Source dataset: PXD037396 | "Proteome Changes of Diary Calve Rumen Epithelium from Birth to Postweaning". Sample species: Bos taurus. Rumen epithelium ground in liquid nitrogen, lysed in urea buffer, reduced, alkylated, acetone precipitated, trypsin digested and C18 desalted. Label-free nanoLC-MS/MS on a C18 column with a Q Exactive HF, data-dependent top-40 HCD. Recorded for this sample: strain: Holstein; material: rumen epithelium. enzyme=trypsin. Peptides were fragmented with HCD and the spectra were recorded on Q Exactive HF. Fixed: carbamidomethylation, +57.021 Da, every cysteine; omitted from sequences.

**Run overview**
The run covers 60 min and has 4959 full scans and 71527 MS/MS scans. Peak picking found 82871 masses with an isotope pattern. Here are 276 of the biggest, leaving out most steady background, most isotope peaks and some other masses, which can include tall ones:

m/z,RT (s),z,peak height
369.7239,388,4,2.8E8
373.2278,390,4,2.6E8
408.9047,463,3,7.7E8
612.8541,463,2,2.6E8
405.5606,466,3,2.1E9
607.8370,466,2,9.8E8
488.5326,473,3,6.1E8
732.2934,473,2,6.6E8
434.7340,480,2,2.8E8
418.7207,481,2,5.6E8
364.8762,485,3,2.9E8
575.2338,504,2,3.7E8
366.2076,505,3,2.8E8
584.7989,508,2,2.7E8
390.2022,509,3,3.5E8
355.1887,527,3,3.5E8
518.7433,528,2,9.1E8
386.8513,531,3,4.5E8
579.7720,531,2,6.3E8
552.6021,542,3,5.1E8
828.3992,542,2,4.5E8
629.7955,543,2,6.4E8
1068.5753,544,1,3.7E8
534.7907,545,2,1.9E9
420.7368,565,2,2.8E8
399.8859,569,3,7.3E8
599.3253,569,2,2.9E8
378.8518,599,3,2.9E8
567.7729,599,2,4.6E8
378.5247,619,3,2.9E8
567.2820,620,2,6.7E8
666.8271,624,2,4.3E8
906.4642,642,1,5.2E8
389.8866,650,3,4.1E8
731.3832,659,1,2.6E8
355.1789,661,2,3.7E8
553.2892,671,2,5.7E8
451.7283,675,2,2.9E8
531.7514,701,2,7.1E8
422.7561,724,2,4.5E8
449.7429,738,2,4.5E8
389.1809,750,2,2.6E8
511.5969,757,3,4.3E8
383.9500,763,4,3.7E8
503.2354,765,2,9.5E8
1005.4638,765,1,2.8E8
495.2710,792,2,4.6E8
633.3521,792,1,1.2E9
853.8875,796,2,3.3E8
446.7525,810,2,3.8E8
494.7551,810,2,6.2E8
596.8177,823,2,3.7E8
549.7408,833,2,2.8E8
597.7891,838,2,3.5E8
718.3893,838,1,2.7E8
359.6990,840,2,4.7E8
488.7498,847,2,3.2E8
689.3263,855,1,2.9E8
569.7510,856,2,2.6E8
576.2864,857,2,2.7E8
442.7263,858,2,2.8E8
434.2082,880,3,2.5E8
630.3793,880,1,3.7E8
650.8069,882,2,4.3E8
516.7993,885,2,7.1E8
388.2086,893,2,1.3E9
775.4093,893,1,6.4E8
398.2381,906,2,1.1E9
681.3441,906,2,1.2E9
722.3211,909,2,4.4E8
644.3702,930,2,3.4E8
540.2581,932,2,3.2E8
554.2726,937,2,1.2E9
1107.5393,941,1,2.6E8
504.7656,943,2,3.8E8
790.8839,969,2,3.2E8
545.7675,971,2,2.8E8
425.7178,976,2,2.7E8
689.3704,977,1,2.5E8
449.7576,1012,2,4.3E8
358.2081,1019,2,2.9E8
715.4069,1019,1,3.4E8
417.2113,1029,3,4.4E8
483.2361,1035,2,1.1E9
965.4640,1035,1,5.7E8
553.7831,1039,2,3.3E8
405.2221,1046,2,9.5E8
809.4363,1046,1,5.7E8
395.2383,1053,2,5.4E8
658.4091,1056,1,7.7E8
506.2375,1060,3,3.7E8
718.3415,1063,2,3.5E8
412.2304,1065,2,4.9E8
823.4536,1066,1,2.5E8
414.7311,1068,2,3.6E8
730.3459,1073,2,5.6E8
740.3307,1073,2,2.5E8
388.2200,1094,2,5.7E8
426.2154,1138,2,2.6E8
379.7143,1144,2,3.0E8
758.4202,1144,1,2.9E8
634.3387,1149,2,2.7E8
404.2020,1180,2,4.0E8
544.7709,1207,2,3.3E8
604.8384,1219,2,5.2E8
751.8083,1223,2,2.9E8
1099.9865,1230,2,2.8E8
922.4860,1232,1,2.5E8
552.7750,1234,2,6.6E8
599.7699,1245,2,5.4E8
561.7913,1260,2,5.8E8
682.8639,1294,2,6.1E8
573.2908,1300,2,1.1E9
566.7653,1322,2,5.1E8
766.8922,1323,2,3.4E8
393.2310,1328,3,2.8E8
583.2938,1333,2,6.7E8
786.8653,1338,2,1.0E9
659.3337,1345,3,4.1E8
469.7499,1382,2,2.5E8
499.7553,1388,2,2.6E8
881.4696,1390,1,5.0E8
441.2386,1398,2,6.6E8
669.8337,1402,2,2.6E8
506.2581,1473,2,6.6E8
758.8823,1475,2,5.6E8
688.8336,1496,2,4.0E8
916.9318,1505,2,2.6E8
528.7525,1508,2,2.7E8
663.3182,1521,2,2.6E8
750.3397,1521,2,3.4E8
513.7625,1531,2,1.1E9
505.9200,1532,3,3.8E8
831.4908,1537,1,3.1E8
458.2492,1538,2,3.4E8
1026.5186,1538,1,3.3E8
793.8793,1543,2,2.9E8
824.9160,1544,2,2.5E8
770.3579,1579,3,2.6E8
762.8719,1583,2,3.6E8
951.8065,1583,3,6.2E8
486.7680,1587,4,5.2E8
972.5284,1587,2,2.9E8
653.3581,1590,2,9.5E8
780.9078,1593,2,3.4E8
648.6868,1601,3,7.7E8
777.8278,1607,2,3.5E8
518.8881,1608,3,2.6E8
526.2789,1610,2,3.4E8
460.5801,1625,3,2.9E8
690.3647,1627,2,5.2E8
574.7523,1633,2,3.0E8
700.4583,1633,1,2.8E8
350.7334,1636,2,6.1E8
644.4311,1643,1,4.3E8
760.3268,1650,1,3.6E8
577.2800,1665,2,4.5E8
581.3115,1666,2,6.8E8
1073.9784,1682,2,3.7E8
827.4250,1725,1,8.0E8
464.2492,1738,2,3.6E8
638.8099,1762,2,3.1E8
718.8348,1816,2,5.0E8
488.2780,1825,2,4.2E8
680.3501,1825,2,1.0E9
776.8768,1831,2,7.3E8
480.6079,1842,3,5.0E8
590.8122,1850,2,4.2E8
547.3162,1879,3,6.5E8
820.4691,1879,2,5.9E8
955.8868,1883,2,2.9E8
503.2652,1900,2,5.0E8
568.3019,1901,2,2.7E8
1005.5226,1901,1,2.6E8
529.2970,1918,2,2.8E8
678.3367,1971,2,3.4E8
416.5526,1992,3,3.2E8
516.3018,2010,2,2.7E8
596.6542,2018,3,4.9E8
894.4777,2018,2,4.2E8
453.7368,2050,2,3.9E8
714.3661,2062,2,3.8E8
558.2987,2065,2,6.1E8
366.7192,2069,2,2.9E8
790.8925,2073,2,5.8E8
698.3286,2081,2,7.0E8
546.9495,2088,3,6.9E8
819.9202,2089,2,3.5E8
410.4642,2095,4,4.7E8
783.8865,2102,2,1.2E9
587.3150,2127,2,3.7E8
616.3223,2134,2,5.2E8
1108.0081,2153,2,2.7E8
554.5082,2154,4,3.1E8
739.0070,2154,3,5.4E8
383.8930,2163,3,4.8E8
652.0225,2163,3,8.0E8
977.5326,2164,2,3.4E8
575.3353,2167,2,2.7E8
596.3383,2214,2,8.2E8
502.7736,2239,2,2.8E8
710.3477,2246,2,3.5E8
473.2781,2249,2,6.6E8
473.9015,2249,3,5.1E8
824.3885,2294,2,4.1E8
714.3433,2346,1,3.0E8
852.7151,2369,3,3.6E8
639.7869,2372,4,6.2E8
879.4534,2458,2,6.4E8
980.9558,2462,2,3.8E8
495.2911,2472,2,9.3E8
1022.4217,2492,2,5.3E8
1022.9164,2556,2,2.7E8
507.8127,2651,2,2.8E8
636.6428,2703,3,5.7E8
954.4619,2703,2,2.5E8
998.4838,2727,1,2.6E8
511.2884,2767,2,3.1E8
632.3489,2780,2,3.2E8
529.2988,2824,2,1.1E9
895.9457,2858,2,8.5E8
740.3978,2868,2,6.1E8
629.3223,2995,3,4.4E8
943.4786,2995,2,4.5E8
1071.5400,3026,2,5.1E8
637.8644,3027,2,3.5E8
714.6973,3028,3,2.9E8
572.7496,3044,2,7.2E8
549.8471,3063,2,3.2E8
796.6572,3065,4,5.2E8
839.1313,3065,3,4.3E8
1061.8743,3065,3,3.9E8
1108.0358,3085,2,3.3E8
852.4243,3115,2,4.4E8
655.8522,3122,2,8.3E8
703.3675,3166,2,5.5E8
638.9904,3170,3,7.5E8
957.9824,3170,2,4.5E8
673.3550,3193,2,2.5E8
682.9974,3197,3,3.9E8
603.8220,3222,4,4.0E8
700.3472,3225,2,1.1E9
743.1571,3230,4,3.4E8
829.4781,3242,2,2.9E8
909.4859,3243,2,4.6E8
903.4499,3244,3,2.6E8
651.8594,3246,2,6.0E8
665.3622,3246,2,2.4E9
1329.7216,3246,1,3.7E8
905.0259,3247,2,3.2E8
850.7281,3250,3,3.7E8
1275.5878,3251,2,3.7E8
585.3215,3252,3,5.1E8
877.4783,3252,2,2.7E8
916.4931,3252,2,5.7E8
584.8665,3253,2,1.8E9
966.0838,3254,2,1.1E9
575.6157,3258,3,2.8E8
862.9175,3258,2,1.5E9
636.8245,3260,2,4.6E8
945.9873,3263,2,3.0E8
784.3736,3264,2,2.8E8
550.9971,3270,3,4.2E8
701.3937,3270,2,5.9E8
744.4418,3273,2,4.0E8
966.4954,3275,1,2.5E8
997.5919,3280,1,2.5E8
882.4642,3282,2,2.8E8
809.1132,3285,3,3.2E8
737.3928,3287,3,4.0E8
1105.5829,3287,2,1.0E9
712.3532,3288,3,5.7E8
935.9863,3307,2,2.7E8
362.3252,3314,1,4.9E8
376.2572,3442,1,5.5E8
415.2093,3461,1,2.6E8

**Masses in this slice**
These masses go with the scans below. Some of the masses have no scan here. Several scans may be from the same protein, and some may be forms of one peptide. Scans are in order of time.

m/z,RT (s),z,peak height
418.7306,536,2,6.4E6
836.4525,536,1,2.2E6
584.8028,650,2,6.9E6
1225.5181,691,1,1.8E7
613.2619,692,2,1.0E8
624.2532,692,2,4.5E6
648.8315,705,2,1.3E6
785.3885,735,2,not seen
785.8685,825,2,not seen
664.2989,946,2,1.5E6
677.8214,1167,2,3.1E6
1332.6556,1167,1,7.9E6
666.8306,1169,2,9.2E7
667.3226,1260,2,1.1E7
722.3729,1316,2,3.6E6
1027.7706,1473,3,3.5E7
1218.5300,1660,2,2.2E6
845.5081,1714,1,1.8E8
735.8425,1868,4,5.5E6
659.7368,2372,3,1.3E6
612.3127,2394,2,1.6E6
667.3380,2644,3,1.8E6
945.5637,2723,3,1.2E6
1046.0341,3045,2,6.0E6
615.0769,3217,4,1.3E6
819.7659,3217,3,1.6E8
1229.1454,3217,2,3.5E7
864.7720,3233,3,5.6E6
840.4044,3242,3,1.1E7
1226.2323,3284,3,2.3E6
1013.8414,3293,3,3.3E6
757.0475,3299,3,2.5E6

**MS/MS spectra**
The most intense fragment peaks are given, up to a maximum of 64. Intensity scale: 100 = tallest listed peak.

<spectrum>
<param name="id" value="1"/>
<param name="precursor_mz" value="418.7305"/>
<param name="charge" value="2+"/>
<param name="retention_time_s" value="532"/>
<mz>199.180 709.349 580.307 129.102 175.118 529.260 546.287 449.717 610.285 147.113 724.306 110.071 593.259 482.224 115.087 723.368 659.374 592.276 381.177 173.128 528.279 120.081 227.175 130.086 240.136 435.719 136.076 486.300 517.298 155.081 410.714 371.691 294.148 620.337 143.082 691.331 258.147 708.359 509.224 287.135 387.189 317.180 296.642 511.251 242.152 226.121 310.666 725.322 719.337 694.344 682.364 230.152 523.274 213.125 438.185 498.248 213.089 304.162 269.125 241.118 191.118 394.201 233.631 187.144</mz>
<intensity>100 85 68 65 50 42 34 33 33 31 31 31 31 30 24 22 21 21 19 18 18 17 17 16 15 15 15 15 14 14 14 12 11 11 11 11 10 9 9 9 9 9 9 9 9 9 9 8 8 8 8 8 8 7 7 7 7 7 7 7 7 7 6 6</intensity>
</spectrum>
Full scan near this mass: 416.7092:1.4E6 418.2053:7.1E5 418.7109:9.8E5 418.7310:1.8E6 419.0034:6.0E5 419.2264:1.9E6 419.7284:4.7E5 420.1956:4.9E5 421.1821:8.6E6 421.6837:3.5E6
Proposed peptide: LLQTSM[Oxidation]K, probability 0.99
From: Alpha-2-macroglobulin like 1 (A2ML1, F1MB32)
Assignments: y1-18 at 129.102, y1-17 at 130.086, y1 at 147.113, a2 at 199.180, b2 at 227.175, y2 at 294.148, y5-18^2+ at 296.642, y3-64 at 317.180, y3 at 381.177, y4 at 482.224, y5-64 at 546.287, y5-18 at 592.276, y5-17 at 593.259, y5 at 610.285, y6-64 at 659.374, y6 at 723.368

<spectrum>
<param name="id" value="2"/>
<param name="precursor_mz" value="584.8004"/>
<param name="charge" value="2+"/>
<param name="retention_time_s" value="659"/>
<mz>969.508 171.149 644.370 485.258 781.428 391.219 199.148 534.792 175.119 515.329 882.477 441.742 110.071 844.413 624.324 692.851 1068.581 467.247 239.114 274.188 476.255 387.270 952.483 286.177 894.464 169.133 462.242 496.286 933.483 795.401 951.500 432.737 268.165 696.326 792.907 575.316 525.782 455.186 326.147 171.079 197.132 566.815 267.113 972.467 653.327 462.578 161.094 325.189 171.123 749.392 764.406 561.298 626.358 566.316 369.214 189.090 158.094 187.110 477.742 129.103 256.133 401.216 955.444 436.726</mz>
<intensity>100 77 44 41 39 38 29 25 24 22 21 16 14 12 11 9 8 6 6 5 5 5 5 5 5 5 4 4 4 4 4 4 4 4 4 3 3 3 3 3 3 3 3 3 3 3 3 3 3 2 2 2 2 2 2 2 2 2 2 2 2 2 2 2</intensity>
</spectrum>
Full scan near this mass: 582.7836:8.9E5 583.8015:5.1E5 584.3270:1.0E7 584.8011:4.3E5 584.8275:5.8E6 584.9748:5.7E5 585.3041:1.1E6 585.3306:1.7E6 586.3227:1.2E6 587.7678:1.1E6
Proposed peptide: no reliable match

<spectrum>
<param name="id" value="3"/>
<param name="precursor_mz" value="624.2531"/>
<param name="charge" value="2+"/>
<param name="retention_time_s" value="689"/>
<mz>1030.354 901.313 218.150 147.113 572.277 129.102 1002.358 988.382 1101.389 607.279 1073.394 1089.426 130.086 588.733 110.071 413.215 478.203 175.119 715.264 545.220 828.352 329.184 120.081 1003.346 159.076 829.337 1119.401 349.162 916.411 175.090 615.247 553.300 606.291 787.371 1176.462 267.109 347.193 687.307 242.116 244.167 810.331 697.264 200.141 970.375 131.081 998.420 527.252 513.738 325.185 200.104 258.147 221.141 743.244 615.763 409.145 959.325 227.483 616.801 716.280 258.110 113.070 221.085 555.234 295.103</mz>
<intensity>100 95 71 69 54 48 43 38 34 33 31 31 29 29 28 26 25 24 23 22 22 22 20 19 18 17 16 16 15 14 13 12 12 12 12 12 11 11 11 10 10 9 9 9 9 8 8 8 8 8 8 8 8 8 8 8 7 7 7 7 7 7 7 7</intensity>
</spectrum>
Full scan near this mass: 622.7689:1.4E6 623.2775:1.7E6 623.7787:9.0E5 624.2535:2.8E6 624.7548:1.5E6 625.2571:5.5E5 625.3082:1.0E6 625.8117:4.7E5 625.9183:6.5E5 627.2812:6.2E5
Proposed peptide: ASTCLCADEAK, carrying a sodium ion in place of a proton (+21.982 Da) at an undetermined site, probability 0.90
From: Alpha-2-macroglobulin like 1 (A2ML1, F1MB32)
Assignments: y1-18 at 129.102, y1-17 at 130.086, a2 at 131.081, y1 at 147.113, b2 at 159.076, y2-18 at 200.141, y2 at 218.150, b3-18 at 242.116, y3-18 at 329.184, y3 at 347.193, y9^2+ at 545.220, y5 at 555.234, y10^2+ at 588.733, precursor-18^2+ at 615.247, y6-18 at 697.264, y6 at 715.264, y7-18 at 810.331, y7 at 828.352, b8 at 901.313, y8-18 at 970.375, y8 at 988.382, a9 at 1002.358, b9 at 1030.354, a10 at 1073.394, y9 at 1089.426, b10 at 1101.389, y10 at 1176.462

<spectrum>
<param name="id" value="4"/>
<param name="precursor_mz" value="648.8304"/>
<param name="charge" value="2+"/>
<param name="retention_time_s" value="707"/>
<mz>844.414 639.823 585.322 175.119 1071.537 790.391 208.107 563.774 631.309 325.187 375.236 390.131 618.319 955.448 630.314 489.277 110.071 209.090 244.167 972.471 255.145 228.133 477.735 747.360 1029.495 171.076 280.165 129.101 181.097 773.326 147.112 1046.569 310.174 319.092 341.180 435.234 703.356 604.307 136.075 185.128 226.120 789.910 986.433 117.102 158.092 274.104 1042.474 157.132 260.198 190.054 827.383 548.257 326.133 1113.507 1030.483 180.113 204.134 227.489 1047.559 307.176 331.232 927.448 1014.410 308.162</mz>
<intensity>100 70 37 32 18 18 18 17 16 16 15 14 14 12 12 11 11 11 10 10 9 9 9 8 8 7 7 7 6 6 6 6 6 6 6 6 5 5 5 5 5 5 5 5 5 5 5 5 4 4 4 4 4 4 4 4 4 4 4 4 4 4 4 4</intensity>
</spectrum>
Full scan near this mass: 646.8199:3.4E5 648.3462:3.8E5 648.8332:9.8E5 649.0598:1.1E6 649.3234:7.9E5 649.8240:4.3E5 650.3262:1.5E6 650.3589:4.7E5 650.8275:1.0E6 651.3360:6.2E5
Proposed peptide: QPVQPEESQVR, probability 0.99
From: Alpha-2-macroglobulin like 1 (A2ML1, F1MB32)
Assignments: y1-17 at 158.092, y1 at 175.119, b2-18 at 208.107, b2-17 at 209.090, b2 at 226.120, internal-VQ at 228.133, b3-18 at 307.176, b3-17 at 308.162, b3 at 325.187, b4-18 at 435.234, y8-18^2+ at 477.735, y4 at 489.277, y5 at 618.319, precursor-18^2+ at 639.823, y6 at 747.360, y7-17 at 827.383, y7 at 844.414, y8-17 at 955.448, y8 at 972.471, y9 at 1071.537

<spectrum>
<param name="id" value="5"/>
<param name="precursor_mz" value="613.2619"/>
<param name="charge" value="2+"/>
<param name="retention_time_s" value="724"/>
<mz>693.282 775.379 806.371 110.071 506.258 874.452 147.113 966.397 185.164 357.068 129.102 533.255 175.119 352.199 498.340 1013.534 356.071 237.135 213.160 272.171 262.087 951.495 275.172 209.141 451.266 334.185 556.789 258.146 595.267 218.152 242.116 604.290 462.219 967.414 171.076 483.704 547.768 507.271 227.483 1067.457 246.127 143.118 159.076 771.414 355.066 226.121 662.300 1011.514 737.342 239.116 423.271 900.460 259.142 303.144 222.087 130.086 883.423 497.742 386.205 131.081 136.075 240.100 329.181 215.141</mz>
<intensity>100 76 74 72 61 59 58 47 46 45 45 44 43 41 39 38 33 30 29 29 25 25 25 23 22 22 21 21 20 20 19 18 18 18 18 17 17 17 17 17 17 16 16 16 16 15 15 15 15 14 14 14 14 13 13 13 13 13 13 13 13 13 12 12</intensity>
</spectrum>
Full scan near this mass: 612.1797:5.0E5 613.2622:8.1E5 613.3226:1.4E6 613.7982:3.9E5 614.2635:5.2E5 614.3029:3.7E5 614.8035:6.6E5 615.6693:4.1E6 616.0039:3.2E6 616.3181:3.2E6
Relative to scan 3, this peptide measures about 21.98 Da lighter. Recurring here: that scan's b2, y1 and y2. Moved by the same mass: scan 3's y5 to 533.255, y7 to 806.371, y8 to 966.397, y9 to 1067.457.
Proposed peptide: ASTCLCADEAK, probability 0.99
From: Alpha-2-macroglobulin like 1 (A2ML1, F1MB32)
Assignments: y1-18 at 129.102, y1-17 at 130.086, a2 at 131.081, y1 at 147.113, b2 at 159.076, y2 at 218.152, b3-18 at 242.116, y3-18 at 329.181, y4 at 462.219, y8^2+ at 483.704, y5 at 533.255, y7 at 806.371, y8 at 966.397, y9 at 1067.457
Probable co-eluting peptide: LTHVLEEEQK [z=2] - b2 at 215.141, y2 at 275.172, b3 at 352.199, b4 at 451.266, y5 at 662.300, y6 at 775.379, y7 at 874.452, y8 at 1011.514

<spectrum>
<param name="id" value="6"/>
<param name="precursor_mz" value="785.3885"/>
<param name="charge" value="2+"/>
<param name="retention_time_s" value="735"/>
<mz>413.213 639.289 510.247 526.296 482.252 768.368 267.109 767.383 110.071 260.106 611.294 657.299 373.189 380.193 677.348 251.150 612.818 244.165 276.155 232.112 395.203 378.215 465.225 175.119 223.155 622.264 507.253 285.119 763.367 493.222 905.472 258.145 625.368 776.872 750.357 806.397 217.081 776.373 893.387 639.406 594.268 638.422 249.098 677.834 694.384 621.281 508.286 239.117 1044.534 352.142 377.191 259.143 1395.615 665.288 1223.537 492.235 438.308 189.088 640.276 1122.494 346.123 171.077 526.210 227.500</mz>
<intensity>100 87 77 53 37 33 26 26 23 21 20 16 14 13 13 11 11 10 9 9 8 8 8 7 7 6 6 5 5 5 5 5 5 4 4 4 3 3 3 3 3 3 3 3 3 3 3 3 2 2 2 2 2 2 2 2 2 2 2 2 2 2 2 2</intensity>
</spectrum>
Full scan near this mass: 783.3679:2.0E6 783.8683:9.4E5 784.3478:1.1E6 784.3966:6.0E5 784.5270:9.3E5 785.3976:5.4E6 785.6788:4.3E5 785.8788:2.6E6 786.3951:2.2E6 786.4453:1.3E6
Proposed peptide: SEEYRVETQTATR, probability 0.90
From: Alpha-2-macroglobulin like 1 (A2ML1, F1MB32)
Assignments: y1 at 175.119, a2 at 189.088, b2 at 217.081, y2-17 at 259.143, b3 at 346.123, y10^2+ at 612.818, b11-17^2+ at 639.289, b5 at 665.288, y6 at 677.348, precursor-18^2+ at 776.373, precursor-17^2+ at 776.872, y7 at 806.397, b7 at 893.387, y8 at 905.472, y9-17 at 1044.534, b9 at 1122.494, b10 at 1223.537, b12 at 1395.615

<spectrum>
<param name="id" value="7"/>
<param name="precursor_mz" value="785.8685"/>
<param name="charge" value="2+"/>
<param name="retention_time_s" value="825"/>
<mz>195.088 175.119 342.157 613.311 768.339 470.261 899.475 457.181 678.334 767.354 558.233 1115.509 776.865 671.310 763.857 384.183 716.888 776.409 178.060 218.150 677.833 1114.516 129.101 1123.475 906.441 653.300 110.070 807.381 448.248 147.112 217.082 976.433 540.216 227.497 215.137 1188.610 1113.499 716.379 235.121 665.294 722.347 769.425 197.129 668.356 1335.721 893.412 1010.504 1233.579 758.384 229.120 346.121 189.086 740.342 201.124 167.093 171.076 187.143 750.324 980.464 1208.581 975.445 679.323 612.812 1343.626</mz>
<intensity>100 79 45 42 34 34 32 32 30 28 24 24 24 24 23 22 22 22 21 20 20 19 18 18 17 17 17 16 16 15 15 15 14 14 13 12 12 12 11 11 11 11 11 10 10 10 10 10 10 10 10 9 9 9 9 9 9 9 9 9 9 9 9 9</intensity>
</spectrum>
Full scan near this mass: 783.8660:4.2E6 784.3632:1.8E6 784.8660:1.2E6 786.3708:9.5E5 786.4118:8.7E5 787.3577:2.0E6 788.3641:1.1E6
Relative to scan 6, this peptide measures about 0.96 Da heavier. Recurring here: scan 6's b2, b3, b5 and y1. Moved by the same mass, divided by the ion's charge: that scan's b9 to 1123.475, y8 to 906.441, y10^2+ to 613.311.
Proposed peptide: SEEYRVETQ[Deamidated]TATR, probability 0.99
From: Alpha-2-macroglobulin like 1 (A2ML1, F1MB32)
Assignments: y1 at 175.119, a2 at 189.086, b2 at 217.082, b3 at 346.121, y4 at 448.248, y10^2+ at 613.311, b5 at 665.294, y11^2+ at 677.833, y6 at 678.334, precursor-18^2+ at 776.865, y7 at 807.381, b7 at 893.412, y8 at 906.441, b8-18 at 976.433, b9 at 1123.475, y10-17 at 1208.581

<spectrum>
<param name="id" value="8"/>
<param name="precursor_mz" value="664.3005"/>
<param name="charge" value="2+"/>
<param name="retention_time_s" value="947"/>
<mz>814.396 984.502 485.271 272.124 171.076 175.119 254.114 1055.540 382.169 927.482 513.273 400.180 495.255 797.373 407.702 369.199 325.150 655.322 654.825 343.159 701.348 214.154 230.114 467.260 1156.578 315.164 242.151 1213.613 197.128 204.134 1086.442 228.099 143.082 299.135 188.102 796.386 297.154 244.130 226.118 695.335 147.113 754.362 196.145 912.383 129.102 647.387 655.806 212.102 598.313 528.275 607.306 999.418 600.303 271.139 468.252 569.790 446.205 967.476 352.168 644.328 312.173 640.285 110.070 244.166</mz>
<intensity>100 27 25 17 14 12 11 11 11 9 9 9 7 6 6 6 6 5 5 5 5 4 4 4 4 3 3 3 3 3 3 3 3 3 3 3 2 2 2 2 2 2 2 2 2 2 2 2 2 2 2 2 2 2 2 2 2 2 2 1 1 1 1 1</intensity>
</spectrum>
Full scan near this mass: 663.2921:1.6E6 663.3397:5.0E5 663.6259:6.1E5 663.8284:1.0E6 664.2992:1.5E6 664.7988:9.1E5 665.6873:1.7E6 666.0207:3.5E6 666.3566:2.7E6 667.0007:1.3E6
Proposed peptide: QLSSGCYDNVGK, probability 0.85
From: Alpha-2-macroglobulin like 1 (A2ML1, F1MB32)
Assignments: y1-18 at 129.102, y1 at 147.113, y2 at 204.134, a2 at 214.154, b2 at 242.151, y6 at 695.335, y8 at 912.383, y9 at 999.418, y10 at 1086.442

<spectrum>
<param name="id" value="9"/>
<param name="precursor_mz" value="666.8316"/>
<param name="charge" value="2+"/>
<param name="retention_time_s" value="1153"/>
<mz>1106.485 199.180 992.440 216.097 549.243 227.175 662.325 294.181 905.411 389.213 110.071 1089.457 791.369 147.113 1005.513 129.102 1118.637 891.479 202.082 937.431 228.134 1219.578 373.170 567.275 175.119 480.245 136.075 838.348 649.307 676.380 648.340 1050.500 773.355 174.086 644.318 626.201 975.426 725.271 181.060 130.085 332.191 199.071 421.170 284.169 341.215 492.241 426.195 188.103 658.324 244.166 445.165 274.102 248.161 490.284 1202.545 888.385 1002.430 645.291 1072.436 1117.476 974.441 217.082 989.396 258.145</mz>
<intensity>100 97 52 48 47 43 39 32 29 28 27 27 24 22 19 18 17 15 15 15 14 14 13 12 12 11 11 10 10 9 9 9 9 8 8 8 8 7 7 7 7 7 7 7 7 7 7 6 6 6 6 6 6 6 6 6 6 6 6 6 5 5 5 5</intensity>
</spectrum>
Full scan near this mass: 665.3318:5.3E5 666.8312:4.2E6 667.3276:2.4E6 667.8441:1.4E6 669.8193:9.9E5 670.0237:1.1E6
Proposed peptide: ILNSNELCGGQK, probability 0.99
From: Alpha-2-macroglobulin like 1 (A2ML1, F1MB32)
Assignments: y1-18 at 129.102, y1-17 at 130.085, y1 at 147.113, internal-NS-28 at 174.086, a2 at 199.180, internal-NS at 202.082, b2 at 227.175, internal-LN at 228.134, y2-17 at 258.145, y3 at 332.191, b3 at 341.215, y4 at 389.213, internal-NSNE at 445.165, y5 at 549.243, y6-17 at 645.291, precursor-17^2+ at 658.324, y6 at 662.325, y7-18 at 773.355, y7 at 791.369, y8-17 at 888.385, y8 at 905.411, y9-18 at 974.441, y9-17 at 975.426, y9 at 992.440, y10-17 at 1089.457, y10 at 1106.485, y11-17 at 1202.545, y11 at 1219.578
Probable co-eluting peptide: SQLNSQSVEITK [z=2] - b2 at 216.097, y2 at 248.161, y4 at 490.284, y6 at 676.380, y8 at 891.479, y9 at 1005.513

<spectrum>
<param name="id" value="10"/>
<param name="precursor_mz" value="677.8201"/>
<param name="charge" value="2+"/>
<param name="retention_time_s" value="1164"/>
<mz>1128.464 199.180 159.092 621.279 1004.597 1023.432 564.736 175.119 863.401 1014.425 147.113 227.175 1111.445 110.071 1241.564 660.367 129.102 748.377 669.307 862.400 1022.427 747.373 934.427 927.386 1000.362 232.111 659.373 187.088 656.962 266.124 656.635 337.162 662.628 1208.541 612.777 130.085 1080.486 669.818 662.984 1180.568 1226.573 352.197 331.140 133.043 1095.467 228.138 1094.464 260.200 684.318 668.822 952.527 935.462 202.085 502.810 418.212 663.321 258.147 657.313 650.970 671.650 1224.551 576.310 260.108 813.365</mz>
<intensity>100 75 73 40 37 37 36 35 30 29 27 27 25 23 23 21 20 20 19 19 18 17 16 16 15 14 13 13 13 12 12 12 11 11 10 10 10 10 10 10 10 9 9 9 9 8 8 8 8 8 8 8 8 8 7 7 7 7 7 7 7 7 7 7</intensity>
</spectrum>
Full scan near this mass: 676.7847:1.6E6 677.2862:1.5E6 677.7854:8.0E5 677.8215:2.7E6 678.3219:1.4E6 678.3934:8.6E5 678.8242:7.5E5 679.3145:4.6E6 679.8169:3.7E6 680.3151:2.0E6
Against scan 9, this peptide measures about 21.98 Da heavier. Recurring here: that scan's b2 and y1. Shifted by that mass: that scan's y8 to 927.386, y9 to 1014.425, y10 to 1128.464, y11 to 1241.564.
Proposed peptide: ILNSNELCGGQK, carrying a sodium ion in place of a proton (+21.982 Da) at an undetermined site, probability 0.90
From: Alpha-2-macroglobulin like 1 (A2ML1, F1MB32)
Assignments: y1-18 at 129.102, y1-17 at 130.085, imm(C(cam)) at 133.043, y1 at 147.113, a2 at 199.180, b2 at 227.175, y2-17 at 258.147, y10^2+ at 564.736, y11-17^2+ at 612.777, y11^2+ at 621.279, precursor-18^2+ at 668.822, precursor-17^2+ at 669.307, y7 at 813.365, y8 at 927.386, y9 at 1014.425, b10 at 1080.486, y10-17 at 1111.445, y10 at 1128.464, b11 at 1208.541, y11-17 at 1224.551, y11 at 1241.564

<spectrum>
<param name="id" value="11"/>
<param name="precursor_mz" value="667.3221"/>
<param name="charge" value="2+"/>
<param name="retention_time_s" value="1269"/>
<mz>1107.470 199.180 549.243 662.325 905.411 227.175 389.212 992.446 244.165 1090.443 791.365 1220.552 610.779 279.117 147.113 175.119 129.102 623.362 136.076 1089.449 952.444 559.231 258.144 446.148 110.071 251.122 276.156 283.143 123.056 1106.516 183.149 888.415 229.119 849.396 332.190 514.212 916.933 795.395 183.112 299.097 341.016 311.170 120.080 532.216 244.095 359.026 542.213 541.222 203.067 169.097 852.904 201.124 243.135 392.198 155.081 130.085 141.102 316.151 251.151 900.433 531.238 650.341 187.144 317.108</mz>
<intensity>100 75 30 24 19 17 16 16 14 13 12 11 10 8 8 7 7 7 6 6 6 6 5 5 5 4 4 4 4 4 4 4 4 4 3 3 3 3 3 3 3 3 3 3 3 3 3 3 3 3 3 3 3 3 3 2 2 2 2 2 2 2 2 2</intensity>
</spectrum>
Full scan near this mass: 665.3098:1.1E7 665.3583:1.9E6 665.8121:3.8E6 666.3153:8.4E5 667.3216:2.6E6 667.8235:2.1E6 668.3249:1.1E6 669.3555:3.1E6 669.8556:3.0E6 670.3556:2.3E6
Relative to scan 9, this peptide measures about 0.98 Da heavier. The peaks in common include scan 9's y1, y3, y4, y5, y6, y7, y8 and y9. Shifted by that mass: that scan's y10 to 1107.470, y11 to 1220.552.
Proposed peptide: ILN[Deamidated]SNELCGGQK, probability 0.99
From: Alpha-2-macroglobulin like 1 (A2ML1, F1MB32)
Assignments: y1-18 at 129.102, y1-17 at 130.085, y1 at 147.113, a2 at 199.180, internal-LN[Deamidated]-28 at 201.124, internal-N[Deamidated]S at 203.067, b2 at 227.175, internal-LN[Deamidated] at 229.119, internal-EL at 243.135, y2-17 at 258.144, internal-N[Deamidated]SN-18 at 299.097, internal-LN[Deamidated]S at 316.151, internal-N[Deamidated]SN at 317.108, y3 at 332.190, y4 at 389.212, internal-N[Deamidated]SNE at 446.148, y5-17 at 532.216, y5 at 549.243, y11^2+ at 610.779, y6 at 662.325, y7 at 791.365, y8 at 905.411, y9 at 992.446, y10-18 at 1089.449, y10-17 at 1090.443, y10 at 1107.470, y11 at 1220.552

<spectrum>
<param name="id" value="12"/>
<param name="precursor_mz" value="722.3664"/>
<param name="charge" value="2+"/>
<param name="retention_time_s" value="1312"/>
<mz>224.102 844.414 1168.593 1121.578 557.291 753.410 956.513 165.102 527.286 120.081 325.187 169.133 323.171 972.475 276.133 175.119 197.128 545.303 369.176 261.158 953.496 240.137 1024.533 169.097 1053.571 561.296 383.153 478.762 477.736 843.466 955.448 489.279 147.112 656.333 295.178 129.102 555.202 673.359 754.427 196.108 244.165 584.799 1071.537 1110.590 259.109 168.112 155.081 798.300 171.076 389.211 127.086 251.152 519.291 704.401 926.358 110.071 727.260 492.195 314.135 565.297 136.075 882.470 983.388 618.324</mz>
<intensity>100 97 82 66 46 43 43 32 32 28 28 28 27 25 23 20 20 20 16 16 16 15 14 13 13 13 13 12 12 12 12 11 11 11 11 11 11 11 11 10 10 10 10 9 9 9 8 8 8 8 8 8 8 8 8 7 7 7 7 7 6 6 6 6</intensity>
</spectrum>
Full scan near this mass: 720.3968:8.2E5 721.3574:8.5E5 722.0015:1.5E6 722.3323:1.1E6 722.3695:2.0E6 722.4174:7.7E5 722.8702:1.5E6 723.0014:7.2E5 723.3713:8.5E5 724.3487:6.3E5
Relative to scan 4, this peptide measures about 147.07 Da heavier. The peaks in common include that scan's y1, y4, y5, y7, y8 and y9.
Proposed peptide: FQPVQPEESQVR, probability 0.99
From: Alpha-2-macroglobulin like 1 (A2ML1, F1MB32)
Assignments: imm(F) at 120.081, y1 at 175.119, b2-17 at 259.109, b2 at 276.133, internal-QPV at 325.187, y8-18^2+ at 477.736, y4 at 489.279, y10^2+ at 584.799, y5 at 618.324, y7 at 844.414, b8 at 955.448, y8 at 972.475, y9 at 1071.537, y10 at 1168.593

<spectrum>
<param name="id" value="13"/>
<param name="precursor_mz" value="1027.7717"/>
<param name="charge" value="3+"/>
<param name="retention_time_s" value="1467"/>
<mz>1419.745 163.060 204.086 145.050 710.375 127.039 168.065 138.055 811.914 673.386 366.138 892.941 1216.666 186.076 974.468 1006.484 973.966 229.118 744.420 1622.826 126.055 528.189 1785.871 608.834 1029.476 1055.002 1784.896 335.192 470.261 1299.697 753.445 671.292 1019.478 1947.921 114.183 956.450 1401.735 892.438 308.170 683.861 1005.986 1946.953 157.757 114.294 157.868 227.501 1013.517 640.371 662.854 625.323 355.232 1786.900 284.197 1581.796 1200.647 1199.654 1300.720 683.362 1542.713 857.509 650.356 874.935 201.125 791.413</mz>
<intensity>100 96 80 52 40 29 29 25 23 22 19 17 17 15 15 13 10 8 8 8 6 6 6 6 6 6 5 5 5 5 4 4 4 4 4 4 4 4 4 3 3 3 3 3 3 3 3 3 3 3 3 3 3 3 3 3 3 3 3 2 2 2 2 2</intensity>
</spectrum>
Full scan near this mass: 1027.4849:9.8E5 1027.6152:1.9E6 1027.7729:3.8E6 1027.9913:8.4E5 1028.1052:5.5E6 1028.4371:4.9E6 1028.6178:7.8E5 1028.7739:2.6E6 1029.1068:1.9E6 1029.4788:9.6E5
Proposed peptide: LGHVN[Glycan:HexNAc2Hex9]FTISTK, probability 0.90
From: Alpha-2-macroglobulin like 1 (A2ML1, F1MB32)
Assignments: HexNAc fragment oxonium at 138.055, HexNAc-2H2O oxonium at 168.065, HexNAc-H2O oxonium at 186.076, internal-IS at 201.125, HexNAc oxonium at 204.086, b3 at 308.170, y3 at 335.192, HexHexNAc oxonium at 366.138, Hex2HexNAc oxonium at 528.189, Y0^2+ at 608.834, Y1^2+ at 710.375, Y2^2+ at 811.914, Y3^2+ at 892.941, Y4^2+ at 973.966, Y4^2+ isotope at 974.468, Y5^2+ at 1055.002, Y0 at 1216.666, Y1 at 1419.745, Y2 at 1622.826, Y3 at 1784.896, Y4 at 1946.953

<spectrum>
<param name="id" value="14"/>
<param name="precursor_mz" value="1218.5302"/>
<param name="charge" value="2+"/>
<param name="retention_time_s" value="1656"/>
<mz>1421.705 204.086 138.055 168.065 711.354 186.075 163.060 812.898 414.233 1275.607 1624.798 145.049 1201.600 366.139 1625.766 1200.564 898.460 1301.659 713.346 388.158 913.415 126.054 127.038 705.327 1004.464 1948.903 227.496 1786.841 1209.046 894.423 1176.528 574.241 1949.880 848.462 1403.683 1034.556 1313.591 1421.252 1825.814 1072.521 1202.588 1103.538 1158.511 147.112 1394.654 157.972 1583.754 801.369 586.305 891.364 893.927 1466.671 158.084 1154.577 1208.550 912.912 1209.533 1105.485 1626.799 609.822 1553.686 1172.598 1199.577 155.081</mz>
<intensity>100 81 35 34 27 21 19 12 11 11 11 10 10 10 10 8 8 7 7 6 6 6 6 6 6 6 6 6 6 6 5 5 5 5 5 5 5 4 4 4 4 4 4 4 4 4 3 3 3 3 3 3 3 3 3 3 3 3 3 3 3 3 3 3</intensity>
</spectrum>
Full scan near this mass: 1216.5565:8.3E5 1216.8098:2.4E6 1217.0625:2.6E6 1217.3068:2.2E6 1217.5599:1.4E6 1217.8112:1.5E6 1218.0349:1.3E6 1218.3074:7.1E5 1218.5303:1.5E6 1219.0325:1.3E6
Proposed peptide: SYHWN[Glycan:HexNAc2Hex5]ITAVK isolated at M+1, probability 0.90
From: Alpha-2-macroglobulin like 1 (A2ML1, F1MB32)
Assignments: HexNAc fragment oxonium at 138.055, y1 at 147.112, HexNAc-2H2O oxonium at 168.065, HexNAc-H2O oxonium at 186.075, HexNAc oxonium at 204.086, HexHexNAc oxonium at 366.139, b3 at 388.158, b4 at 574.241, Y0^2+ at 609.822, Y1^2+ at 711.354, b6 at 801.369, Y2^2+ at 812.898, Y3^2+ at 893.927, Y3^2+ isotope at 894.423, b9 at 1072.521, Y1 at 1421.705, Y2 at 1624.798, Y3 at 1786.841, Y4 at 1948.903

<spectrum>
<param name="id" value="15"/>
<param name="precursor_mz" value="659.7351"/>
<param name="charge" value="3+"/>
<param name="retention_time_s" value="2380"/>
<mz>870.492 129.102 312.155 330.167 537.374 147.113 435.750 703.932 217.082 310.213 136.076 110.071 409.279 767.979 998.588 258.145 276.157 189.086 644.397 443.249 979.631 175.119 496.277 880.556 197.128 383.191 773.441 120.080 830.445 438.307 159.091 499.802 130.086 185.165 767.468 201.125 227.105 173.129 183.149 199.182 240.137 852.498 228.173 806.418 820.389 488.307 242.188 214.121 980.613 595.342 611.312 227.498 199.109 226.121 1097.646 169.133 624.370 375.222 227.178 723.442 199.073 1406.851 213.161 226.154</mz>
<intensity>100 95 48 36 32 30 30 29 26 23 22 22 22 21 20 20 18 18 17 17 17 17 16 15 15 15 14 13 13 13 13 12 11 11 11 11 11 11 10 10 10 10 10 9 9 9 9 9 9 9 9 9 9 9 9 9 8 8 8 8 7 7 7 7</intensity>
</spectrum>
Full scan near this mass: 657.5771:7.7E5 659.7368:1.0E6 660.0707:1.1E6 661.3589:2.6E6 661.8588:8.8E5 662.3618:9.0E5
Proposed peptide: DTLIKPVLVKPEGVLVEK, probability 0.99
From: Alpha-2-macroglobulin like 1 (A2ML1, F1MB32)
Assignments: y1-18 at 129.102, y1-17 at 130.086, y1 at 147.113, internal-PV-28 at 169.133, internal-VL-28 at 185.165, a2 at 189.086, internal-PV at 197.128, b2-18 at 199.073, internal-PE-28 at 199.109, internal-LI-28 at 199.182, internal-VL at 213.161, b2 at 217.082, internal-KP at 226.154, internal-PE at 227.105, internal-LI at 227.178, internal-VK at 228.173, internal-IK at 242.188, y2-18 at 258.145, y2 at 276.157, internal-PVL at 310.213, b3-18 at 312.155, b3 at 330.167, y3 at 375.222, internal-PEGV at 383.191, internal-PVLV at 409.279, y8^2+ at 435.750, internal-IKPV at 438.307, b4 at 443.249, y4 at 488.307, internal-PEGVL at 496.277, y9^2+ at 499.802, internal-PVLVK at 537.374, internal-PEGVLV at 595.342, y6 at 644.397, y13^2+ at 703.932, b7 at 767.468, y14^2+ at 767.979, y7 at 773.441, y8 at 870.492, b8 at 880.556, b9 at 979.631, y9 at 998.588, y10 at 1097.646, y13 at 1406.851

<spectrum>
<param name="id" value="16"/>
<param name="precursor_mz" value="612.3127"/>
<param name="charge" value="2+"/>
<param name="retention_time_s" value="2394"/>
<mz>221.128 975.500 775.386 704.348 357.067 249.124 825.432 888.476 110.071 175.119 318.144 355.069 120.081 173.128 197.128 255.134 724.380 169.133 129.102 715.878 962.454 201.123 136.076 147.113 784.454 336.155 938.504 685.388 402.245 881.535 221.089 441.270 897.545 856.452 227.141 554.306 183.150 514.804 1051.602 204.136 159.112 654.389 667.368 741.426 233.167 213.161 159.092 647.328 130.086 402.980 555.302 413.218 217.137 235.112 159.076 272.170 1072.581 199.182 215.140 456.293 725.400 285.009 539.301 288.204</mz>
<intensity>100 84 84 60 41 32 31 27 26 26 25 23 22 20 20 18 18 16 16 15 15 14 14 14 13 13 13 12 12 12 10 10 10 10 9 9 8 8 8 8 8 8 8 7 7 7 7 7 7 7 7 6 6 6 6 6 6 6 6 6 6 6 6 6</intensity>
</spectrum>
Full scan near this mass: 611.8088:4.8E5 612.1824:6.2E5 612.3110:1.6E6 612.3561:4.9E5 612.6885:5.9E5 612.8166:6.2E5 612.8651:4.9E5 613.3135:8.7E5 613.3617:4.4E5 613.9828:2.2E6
Proposed peptide: TFSLAGNMNIR, probability 0.99
From: Alpha-2-macroglobulin like 1 (A2ML1, F1MB32)
Assignments: imm(F) at 120.081, internal-SL-28 at 173.128, y1 at 175.119, internal-SL at 201.123, a2 at 221.128, b2 at 249.124, y2 at 288.204, b3-18 at 318.144, b3 at 336.155, y3 at 402.245, y5 at 647.328, y6 at 704.348, y7 at 775.386, y8 at 888.476, y9 at 975.500

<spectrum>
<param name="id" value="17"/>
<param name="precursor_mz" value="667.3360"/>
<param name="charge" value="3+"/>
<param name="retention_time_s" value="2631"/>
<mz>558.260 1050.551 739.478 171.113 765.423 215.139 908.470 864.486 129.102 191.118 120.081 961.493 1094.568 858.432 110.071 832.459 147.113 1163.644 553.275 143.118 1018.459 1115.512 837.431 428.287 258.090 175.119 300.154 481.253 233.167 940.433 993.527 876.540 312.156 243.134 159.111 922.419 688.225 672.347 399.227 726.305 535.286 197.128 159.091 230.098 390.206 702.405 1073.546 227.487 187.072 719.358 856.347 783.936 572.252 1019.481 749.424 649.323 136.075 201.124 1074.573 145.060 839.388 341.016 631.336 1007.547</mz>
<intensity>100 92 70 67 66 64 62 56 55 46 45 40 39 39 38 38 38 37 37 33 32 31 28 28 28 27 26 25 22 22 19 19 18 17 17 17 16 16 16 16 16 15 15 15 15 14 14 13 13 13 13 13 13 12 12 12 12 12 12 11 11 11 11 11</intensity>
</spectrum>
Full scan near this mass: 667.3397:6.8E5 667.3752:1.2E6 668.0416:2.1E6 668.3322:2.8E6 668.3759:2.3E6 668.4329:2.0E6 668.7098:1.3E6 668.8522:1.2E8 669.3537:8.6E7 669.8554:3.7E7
Proposed peptide: SGEESVHITVPDTITTWK, probability 0.90
From: Alpha-2-macroglobulin like 1 (A2ML1, F1MB32)
Assignments: imm(H) at 110.071, y1-18 at 129.102, b2 at 145.060, y1 at 147.113, imm(W) at 159.091, y8^2+ at 481.253, y4 at 535.286, y5-17 at 631.336, b7 at 726.305, y6 at 749.424, b8 at 839.388, b9-18 at 922.419, b9 at 940.433, y8 at 961.493

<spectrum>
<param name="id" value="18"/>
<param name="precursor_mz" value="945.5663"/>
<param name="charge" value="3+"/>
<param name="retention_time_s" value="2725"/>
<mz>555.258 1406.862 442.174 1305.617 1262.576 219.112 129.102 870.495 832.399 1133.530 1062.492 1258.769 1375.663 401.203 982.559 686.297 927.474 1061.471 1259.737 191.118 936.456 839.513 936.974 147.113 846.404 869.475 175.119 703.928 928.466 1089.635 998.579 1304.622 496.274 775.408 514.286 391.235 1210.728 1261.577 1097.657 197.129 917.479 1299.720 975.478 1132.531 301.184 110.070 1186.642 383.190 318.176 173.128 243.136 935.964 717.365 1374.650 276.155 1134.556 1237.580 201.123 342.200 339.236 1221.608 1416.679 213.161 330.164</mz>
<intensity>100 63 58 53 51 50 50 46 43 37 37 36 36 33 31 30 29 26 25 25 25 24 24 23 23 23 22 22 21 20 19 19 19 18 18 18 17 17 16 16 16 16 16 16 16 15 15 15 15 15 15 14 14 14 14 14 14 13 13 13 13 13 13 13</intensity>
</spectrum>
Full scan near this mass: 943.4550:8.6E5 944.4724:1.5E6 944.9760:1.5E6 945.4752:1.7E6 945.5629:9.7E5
Proposed peptide: AFVPLKGGSDTLIKPVLVKPEGVLVEK isolated at M+1, probability 0.90
From: Alpha-2-macroglobulin like 1 (A2ML1, F1MB32)
Assignments: y1-18 at 129.102, y1 at 147.113, a2 at 191.118, b2 at 219.112, y2 at 276.155, b3 at 318.176, internal-DTL at 330.164, internal-PLK at 339.236, internal-LVE at 342.200, internal-PEGV at 383.190, internal-PEGVL at 496.274, y13^2+ at 703.928, y8 at 870.495, y9 at 998.579, y21^2+ at 1089.635, y10 at 1097.657, b12 at 1186.642, y11 at 1210.728, y24^2+ at 1258.769, b13 at 1299.720, y13 at 1406.862

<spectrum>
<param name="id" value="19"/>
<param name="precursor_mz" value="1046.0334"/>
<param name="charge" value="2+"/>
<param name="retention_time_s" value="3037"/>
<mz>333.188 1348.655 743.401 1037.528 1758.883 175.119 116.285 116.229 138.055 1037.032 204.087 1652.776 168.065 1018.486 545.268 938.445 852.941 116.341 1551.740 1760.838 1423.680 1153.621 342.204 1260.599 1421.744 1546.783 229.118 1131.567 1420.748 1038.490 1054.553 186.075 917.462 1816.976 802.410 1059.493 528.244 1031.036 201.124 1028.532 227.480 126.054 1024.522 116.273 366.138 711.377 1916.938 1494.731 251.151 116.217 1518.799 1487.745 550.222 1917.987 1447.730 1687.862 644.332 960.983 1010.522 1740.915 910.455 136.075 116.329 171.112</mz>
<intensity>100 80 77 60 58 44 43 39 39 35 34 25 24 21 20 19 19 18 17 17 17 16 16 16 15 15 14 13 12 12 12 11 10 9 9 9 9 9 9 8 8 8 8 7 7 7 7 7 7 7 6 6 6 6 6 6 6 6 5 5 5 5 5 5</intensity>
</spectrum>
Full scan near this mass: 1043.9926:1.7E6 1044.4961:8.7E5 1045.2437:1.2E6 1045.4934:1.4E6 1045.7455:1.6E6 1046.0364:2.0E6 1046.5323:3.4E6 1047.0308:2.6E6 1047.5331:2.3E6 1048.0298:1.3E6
Proposed peptide: VASESISLEVPVDVVPDSAR and a sodium ion in place of a proton (+21.982 Da), position not fixed by the fragments, probability 0.40
From: Alpha-2-macroglobulin like 1 (A2ML1, F1MB32), if the peptide is right
Assignments: b2 at 171.112, y1 at 175.119, internal-SI at 201.124, internal-EV at 229.118, y3 at 333.188, internal-LEV at 342.204, y5-17 at 528.244, y5 at 545.268, y6 at 644.332, y7 at 743.401, y17^2+ at 917.462, b9 at 938.445, y18^2+ at 960.983, precursor-18^2+ at 1037.032, b10 at 1037.528, y10 at 1054.553, y11 at 1153.621, b13 at 1348.655, b14 at 1447.730, a15 at 1518.799, b15 at 1546.783, b17 at 1758.883, b19 at 1916.938

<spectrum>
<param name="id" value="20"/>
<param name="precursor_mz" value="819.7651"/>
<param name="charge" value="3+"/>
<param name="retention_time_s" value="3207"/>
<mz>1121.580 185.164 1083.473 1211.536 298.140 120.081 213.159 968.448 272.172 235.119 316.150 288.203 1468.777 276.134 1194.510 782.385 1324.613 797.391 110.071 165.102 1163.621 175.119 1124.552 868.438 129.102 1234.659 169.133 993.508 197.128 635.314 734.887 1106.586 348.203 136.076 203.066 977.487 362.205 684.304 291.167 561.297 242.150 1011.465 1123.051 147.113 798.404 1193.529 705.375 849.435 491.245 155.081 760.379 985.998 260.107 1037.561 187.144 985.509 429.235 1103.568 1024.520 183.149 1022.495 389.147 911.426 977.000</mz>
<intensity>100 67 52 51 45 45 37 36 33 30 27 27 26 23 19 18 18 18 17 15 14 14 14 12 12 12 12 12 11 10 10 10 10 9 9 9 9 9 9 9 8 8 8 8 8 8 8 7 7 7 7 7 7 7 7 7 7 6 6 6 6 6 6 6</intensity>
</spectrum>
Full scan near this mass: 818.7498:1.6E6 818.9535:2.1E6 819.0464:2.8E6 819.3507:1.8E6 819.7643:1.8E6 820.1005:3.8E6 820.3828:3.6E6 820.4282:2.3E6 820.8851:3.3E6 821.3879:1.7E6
Proposed peptide: LVFQQEMLPHIPGVYTLEASGK, probability 0.99
From: Alpha-2-macroglobulin like 1 (A2ML1, F1MB32)
Assignments: imm(H) at 110.071, imm(F) at 120.081, y1-18 at 129.102, imm(Y) at 136.076, y1 at 147.113, a2 at 185.164, b2 at 213.159, y3 at 291.167, internal-LPH at 348.203, y4 at 362.205, internal-QEM at 389.147, y5 at 491.245, y11^2+ at 561.297, y7 at 705.375, y14^2+ at 734.887, y8 at 868.438, y18-17^2+ at 977.000, y18^2+ at 985.509, y10 at 1024.520, y11-18 at 1103.568, y11 at 1121.580, y20^2+ at 1123.051, y21-18^2+ at 1163.621, y12 at 1234.659, y14 at 1468.777
Probable co-eluting peptide: DSLLQDGEFTMDLR [z=2] - y1 at 175.119, b2 at 203.066, y2 at 288.203, b3 at 316.150, b4 at 429.235, y5 at 635.314, y6 at 782.385, y7 at 911.426, y8 at 968.448, y9 at 1083.473, y10 at 1211.536, y11 at 1324.613

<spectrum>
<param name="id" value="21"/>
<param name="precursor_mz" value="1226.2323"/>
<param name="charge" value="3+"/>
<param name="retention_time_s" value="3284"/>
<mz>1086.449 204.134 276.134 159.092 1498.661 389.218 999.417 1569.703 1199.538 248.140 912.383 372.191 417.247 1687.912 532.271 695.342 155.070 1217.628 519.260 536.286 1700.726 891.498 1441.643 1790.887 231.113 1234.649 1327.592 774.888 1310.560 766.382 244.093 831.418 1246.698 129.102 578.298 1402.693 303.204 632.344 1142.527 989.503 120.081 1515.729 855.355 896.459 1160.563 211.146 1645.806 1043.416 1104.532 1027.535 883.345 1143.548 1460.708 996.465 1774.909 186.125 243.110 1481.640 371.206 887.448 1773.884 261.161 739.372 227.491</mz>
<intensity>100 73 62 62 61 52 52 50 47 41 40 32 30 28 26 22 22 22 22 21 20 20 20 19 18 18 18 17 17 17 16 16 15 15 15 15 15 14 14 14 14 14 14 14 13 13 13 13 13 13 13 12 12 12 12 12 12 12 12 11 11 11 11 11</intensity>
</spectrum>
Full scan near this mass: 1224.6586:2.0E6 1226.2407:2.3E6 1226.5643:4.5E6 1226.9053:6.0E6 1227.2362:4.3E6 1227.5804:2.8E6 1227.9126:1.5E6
Compared with scan 8, the neutral mass is about 2349.09 Da heavier. Shared peaks include scan 8's y2, y6, y8, y9 and y10.
Proposed peptide: QFIFIDDKNIQDALEWMAGNQLSSGCYDNVGK, probability 0.99
From: Alpha-2-macroglobulin like 1 (A2ML1, F1MB32)
Assignments: imm(F) at 120.081, y1-18 at 129.102, imm(W) at 159.092, y2-18 at 186.125, y2 at 204.134, internal-NQ at 243.110, internal-QD at 244.093, a2 at 248.140, internal-FI at 261.161, b2 at 276.134, y3 at 303.204, b3-18 at 371.206, b3-17 at 372.191, b3 at 389.218, y4 at 417.247, b4-17 at 519.260, y5 at 532.271, b4 at 536.286, b5-17 at 632.344, y6 at 695.342, b12^2+ at 739.372, b13-17^2+ at 766.382, b13^2+ at 774.888, b14^2+ at 831.418, y7 at 855.355, b15-17^2+ at 887.448, y8 at 912.383, b8-18 at 989.503, y9 at 999.417, y10 at 1086.449, b9-17 at 1104.532, y11 at 1199.538, b10-17 at 1217.628, b10 at 1234.649, y12-17 at 1310.560, y12 at 1327.592, b25-18^2+ at 1402.693, y13 at 1441.643, b12-17 at 1460.708, y14-17 at 1481.640, y14 at 1498.661, y15 at 1569.703, y16 at 1700.726, b15-17 at 1773.884, b15 at 1790.887

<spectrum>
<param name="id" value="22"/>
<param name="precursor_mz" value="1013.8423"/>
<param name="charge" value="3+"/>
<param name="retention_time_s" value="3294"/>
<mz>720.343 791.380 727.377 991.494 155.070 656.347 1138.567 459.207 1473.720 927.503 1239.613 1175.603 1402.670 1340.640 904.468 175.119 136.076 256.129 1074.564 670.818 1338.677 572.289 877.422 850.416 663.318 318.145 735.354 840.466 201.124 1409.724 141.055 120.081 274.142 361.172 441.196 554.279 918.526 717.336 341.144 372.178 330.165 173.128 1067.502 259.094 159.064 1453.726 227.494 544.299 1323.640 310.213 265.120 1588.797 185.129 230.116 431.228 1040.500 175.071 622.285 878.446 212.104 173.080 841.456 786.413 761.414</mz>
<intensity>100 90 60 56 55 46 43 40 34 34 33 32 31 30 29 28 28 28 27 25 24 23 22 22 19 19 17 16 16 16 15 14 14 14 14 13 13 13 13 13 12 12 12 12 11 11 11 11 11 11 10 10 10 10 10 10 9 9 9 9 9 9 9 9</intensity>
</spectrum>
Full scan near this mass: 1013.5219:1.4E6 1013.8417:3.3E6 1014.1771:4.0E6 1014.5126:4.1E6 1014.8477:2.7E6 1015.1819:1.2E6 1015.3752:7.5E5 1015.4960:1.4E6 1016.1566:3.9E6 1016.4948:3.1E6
Proposed peptide: SSVSSTTNLYTQALLAYTFSLAGNM[Oxidation]NIR, probability 0.99
From: Alpha-2-macroglobulin like 1 (A2ML1, F1MB32)
Assignments: imm(F) at 120.081, imm(Y) at 136.076, internal-SL-28 at 173.128, b2 at 175.071, y1 at 175.119, internal-AL at 185.129, internal-SL at 201.124, b3-18 at 256.129, internal-YT at 265.120, b3 at 274.142, b4 at 361.172, y6-64 at 656.347, y5 at 663.318, y6 at 720.343, y7 at 791.380, y8-64 at 840.466, y15-18^2+ at 841.456, b9 at 877.422, y8 at 904.468, y9-64 at 927.503, y9 at 991.494, b10 at 1040.500, y10-64 at 1074.564, y10 at 1138.567, y11 at 1239.613, y12-64 at 1338.677, b13 at 1340.640, y12 at 1402.670, y13-64 at 1409.724, b14 at 1453.726, y13 at 1473.720

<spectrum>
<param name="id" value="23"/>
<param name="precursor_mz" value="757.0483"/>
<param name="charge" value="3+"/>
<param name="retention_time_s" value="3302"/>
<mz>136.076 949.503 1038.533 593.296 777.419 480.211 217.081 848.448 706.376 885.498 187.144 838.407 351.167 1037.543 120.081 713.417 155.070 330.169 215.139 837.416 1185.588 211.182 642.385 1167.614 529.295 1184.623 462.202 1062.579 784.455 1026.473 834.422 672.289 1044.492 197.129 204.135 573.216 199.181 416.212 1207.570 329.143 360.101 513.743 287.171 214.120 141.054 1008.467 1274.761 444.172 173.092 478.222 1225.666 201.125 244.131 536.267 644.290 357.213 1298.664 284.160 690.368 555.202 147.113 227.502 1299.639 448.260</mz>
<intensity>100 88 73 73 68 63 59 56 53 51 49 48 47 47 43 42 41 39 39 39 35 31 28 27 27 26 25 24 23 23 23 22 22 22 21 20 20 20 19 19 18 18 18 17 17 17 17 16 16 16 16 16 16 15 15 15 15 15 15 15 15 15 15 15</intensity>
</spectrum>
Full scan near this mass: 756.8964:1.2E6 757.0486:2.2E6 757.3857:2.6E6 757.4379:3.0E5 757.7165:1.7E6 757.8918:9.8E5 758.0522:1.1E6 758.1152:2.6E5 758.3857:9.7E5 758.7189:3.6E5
Proposed peptide: GGVDDEVSLTAYITAALLEM[Oxidation]GK, probability 0.99
From: Alpha-2-macroglobulin like 1 (A2ML1, F1MB32)
Assignments: imm(Y) at 136.076, y1 at 147.113, internal-TA at 173.092, internal-LT-28 at 187.144, internal-LT-18 at 197.129, internal-SL at 201.125, y2 at 204.135, b3 at 214.120, internal-LT at 215.139, internal-TAA at 244.131, y3-64 at 287.171, b4 at 329.143, y3 at 351.167, internal-ITAA at 357.213, y8-17^2+ at 416.212, b5 at 444.172, y4-18 at 462.202, y4 at 480.211, y5-64 at 529.295, b6-18 at 555.202, b6 at 573.216, y5 at 593.296, y6-64 at 642.385, a7 at 644.290, b7 at 672.289, y13-18^2+ at 690.368, y6 at 706.376, y7-64 at 713.417, y7 at 777.419, y8-64 at 784.455, y8 at 848.448, y9 at 949.503, b11-18 at 1026.473, b11 at 1044.492, y10 at 1062.579, b12 at 1207.570, y11 at 1225.666

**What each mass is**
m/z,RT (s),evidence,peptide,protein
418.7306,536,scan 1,LLQTSM[Oxidation]K,A2ML1
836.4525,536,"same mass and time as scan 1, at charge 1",LLQTSM[Oxidation]K,A2ML1
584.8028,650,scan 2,unassigned,-
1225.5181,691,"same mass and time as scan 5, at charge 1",ASTCLCADEAK,A2ML1
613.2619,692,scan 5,ASTCLCADEAK,A2ML1
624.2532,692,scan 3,ASTCLCADEAK with a sodium ion in place of a proton (+21.982 Da) (unlocalised),A2ML1
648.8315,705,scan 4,QPVQPEESQVR,A2ML1
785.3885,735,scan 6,SEEYRVETQTATR,A2ML1
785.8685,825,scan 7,SEEYRVETQ[Deamidated]TATR,A2ML1
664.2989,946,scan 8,QLSSGCYDNVGK,A2ML1
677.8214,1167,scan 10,ILNSNELCGGQK with a sodium ion in place of a proton (+21.982 Da) (unlocalised),A2ML1
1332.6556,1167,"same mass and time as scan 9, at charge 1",ILNSNELCGGQK,A2ML1
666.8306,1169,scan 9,ILNSNELCGGQK,A2ML1
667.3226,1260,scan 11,ILN[Deamidated]SNELCGGQK,A2ML1
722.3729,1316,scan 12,FQPVQPEESQVR,A2ML1
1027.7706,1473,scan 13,LGHVN[Glycan:HexNAc2Hex9]FTISTK,A2ML1
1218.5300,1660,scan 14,SYHWN[Glycan:HexNAc2Hex5]ITAVK isolated at M+1,A2ML1
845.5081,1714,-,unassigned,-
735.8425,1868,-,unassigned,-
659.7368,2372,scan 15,DTLIKPVLVKPEGVLVEK,A2ML1
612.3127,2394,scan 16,TFSLAGNMNIR,A2ML1
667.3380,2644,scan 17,SGEESVHITVPDTITTWK,A2ML1
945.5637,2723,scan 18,AFVPLKGGSDTLIKPVLVKPEGVLVEK isolated at M+1,A2ML1
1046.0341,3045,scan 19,"VASESISLEVPVDVVPDSAR and a sodium ion in place of a proton (+21.982 Da), position not fixed by the fragments (only a guess)","A2ML1, if the peptide is right"
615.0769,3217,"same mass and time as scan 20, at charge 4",LVFQQEMLPHIPGVYTLEASGK,A2ML1
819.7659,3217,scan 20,LVFQQEMLPHIPGVYTLEASGK,A2ML1
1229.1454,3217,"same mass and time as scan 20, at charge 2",LVFQQEMLPHIPGVYTLEASGK,A2ML1
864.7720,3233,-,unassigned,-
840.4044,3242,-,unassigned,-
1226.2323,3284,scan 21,QFIFIDDKNIQDALEWMAGNQLSSGCYDNVGK,A2ML1
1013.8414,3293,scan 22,SSVSSTTNLYTQALLAYTFSLAGNM[Oxidation]NIR,A2ML1
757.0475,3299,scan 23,GGVDDEVSLTAYITAALLEM[Oxidation]GK,A2ML1

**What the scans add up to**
- Scans 1, 3, 4, 5, 6, 7, 8, 9, 10, 11, 12, 13, 14, 15, 16, 17, 18, 20, 21, 22 and 23: 17 peptides of Alpha-2-macroglobulin like 1 (A2ML1, F1MB32). These scans cover residues 723-734, 751-768, 833-916, 1054-1114, 1130-1157 and 1288-1309 of its 1458 residues. Scan 19 may belong here too.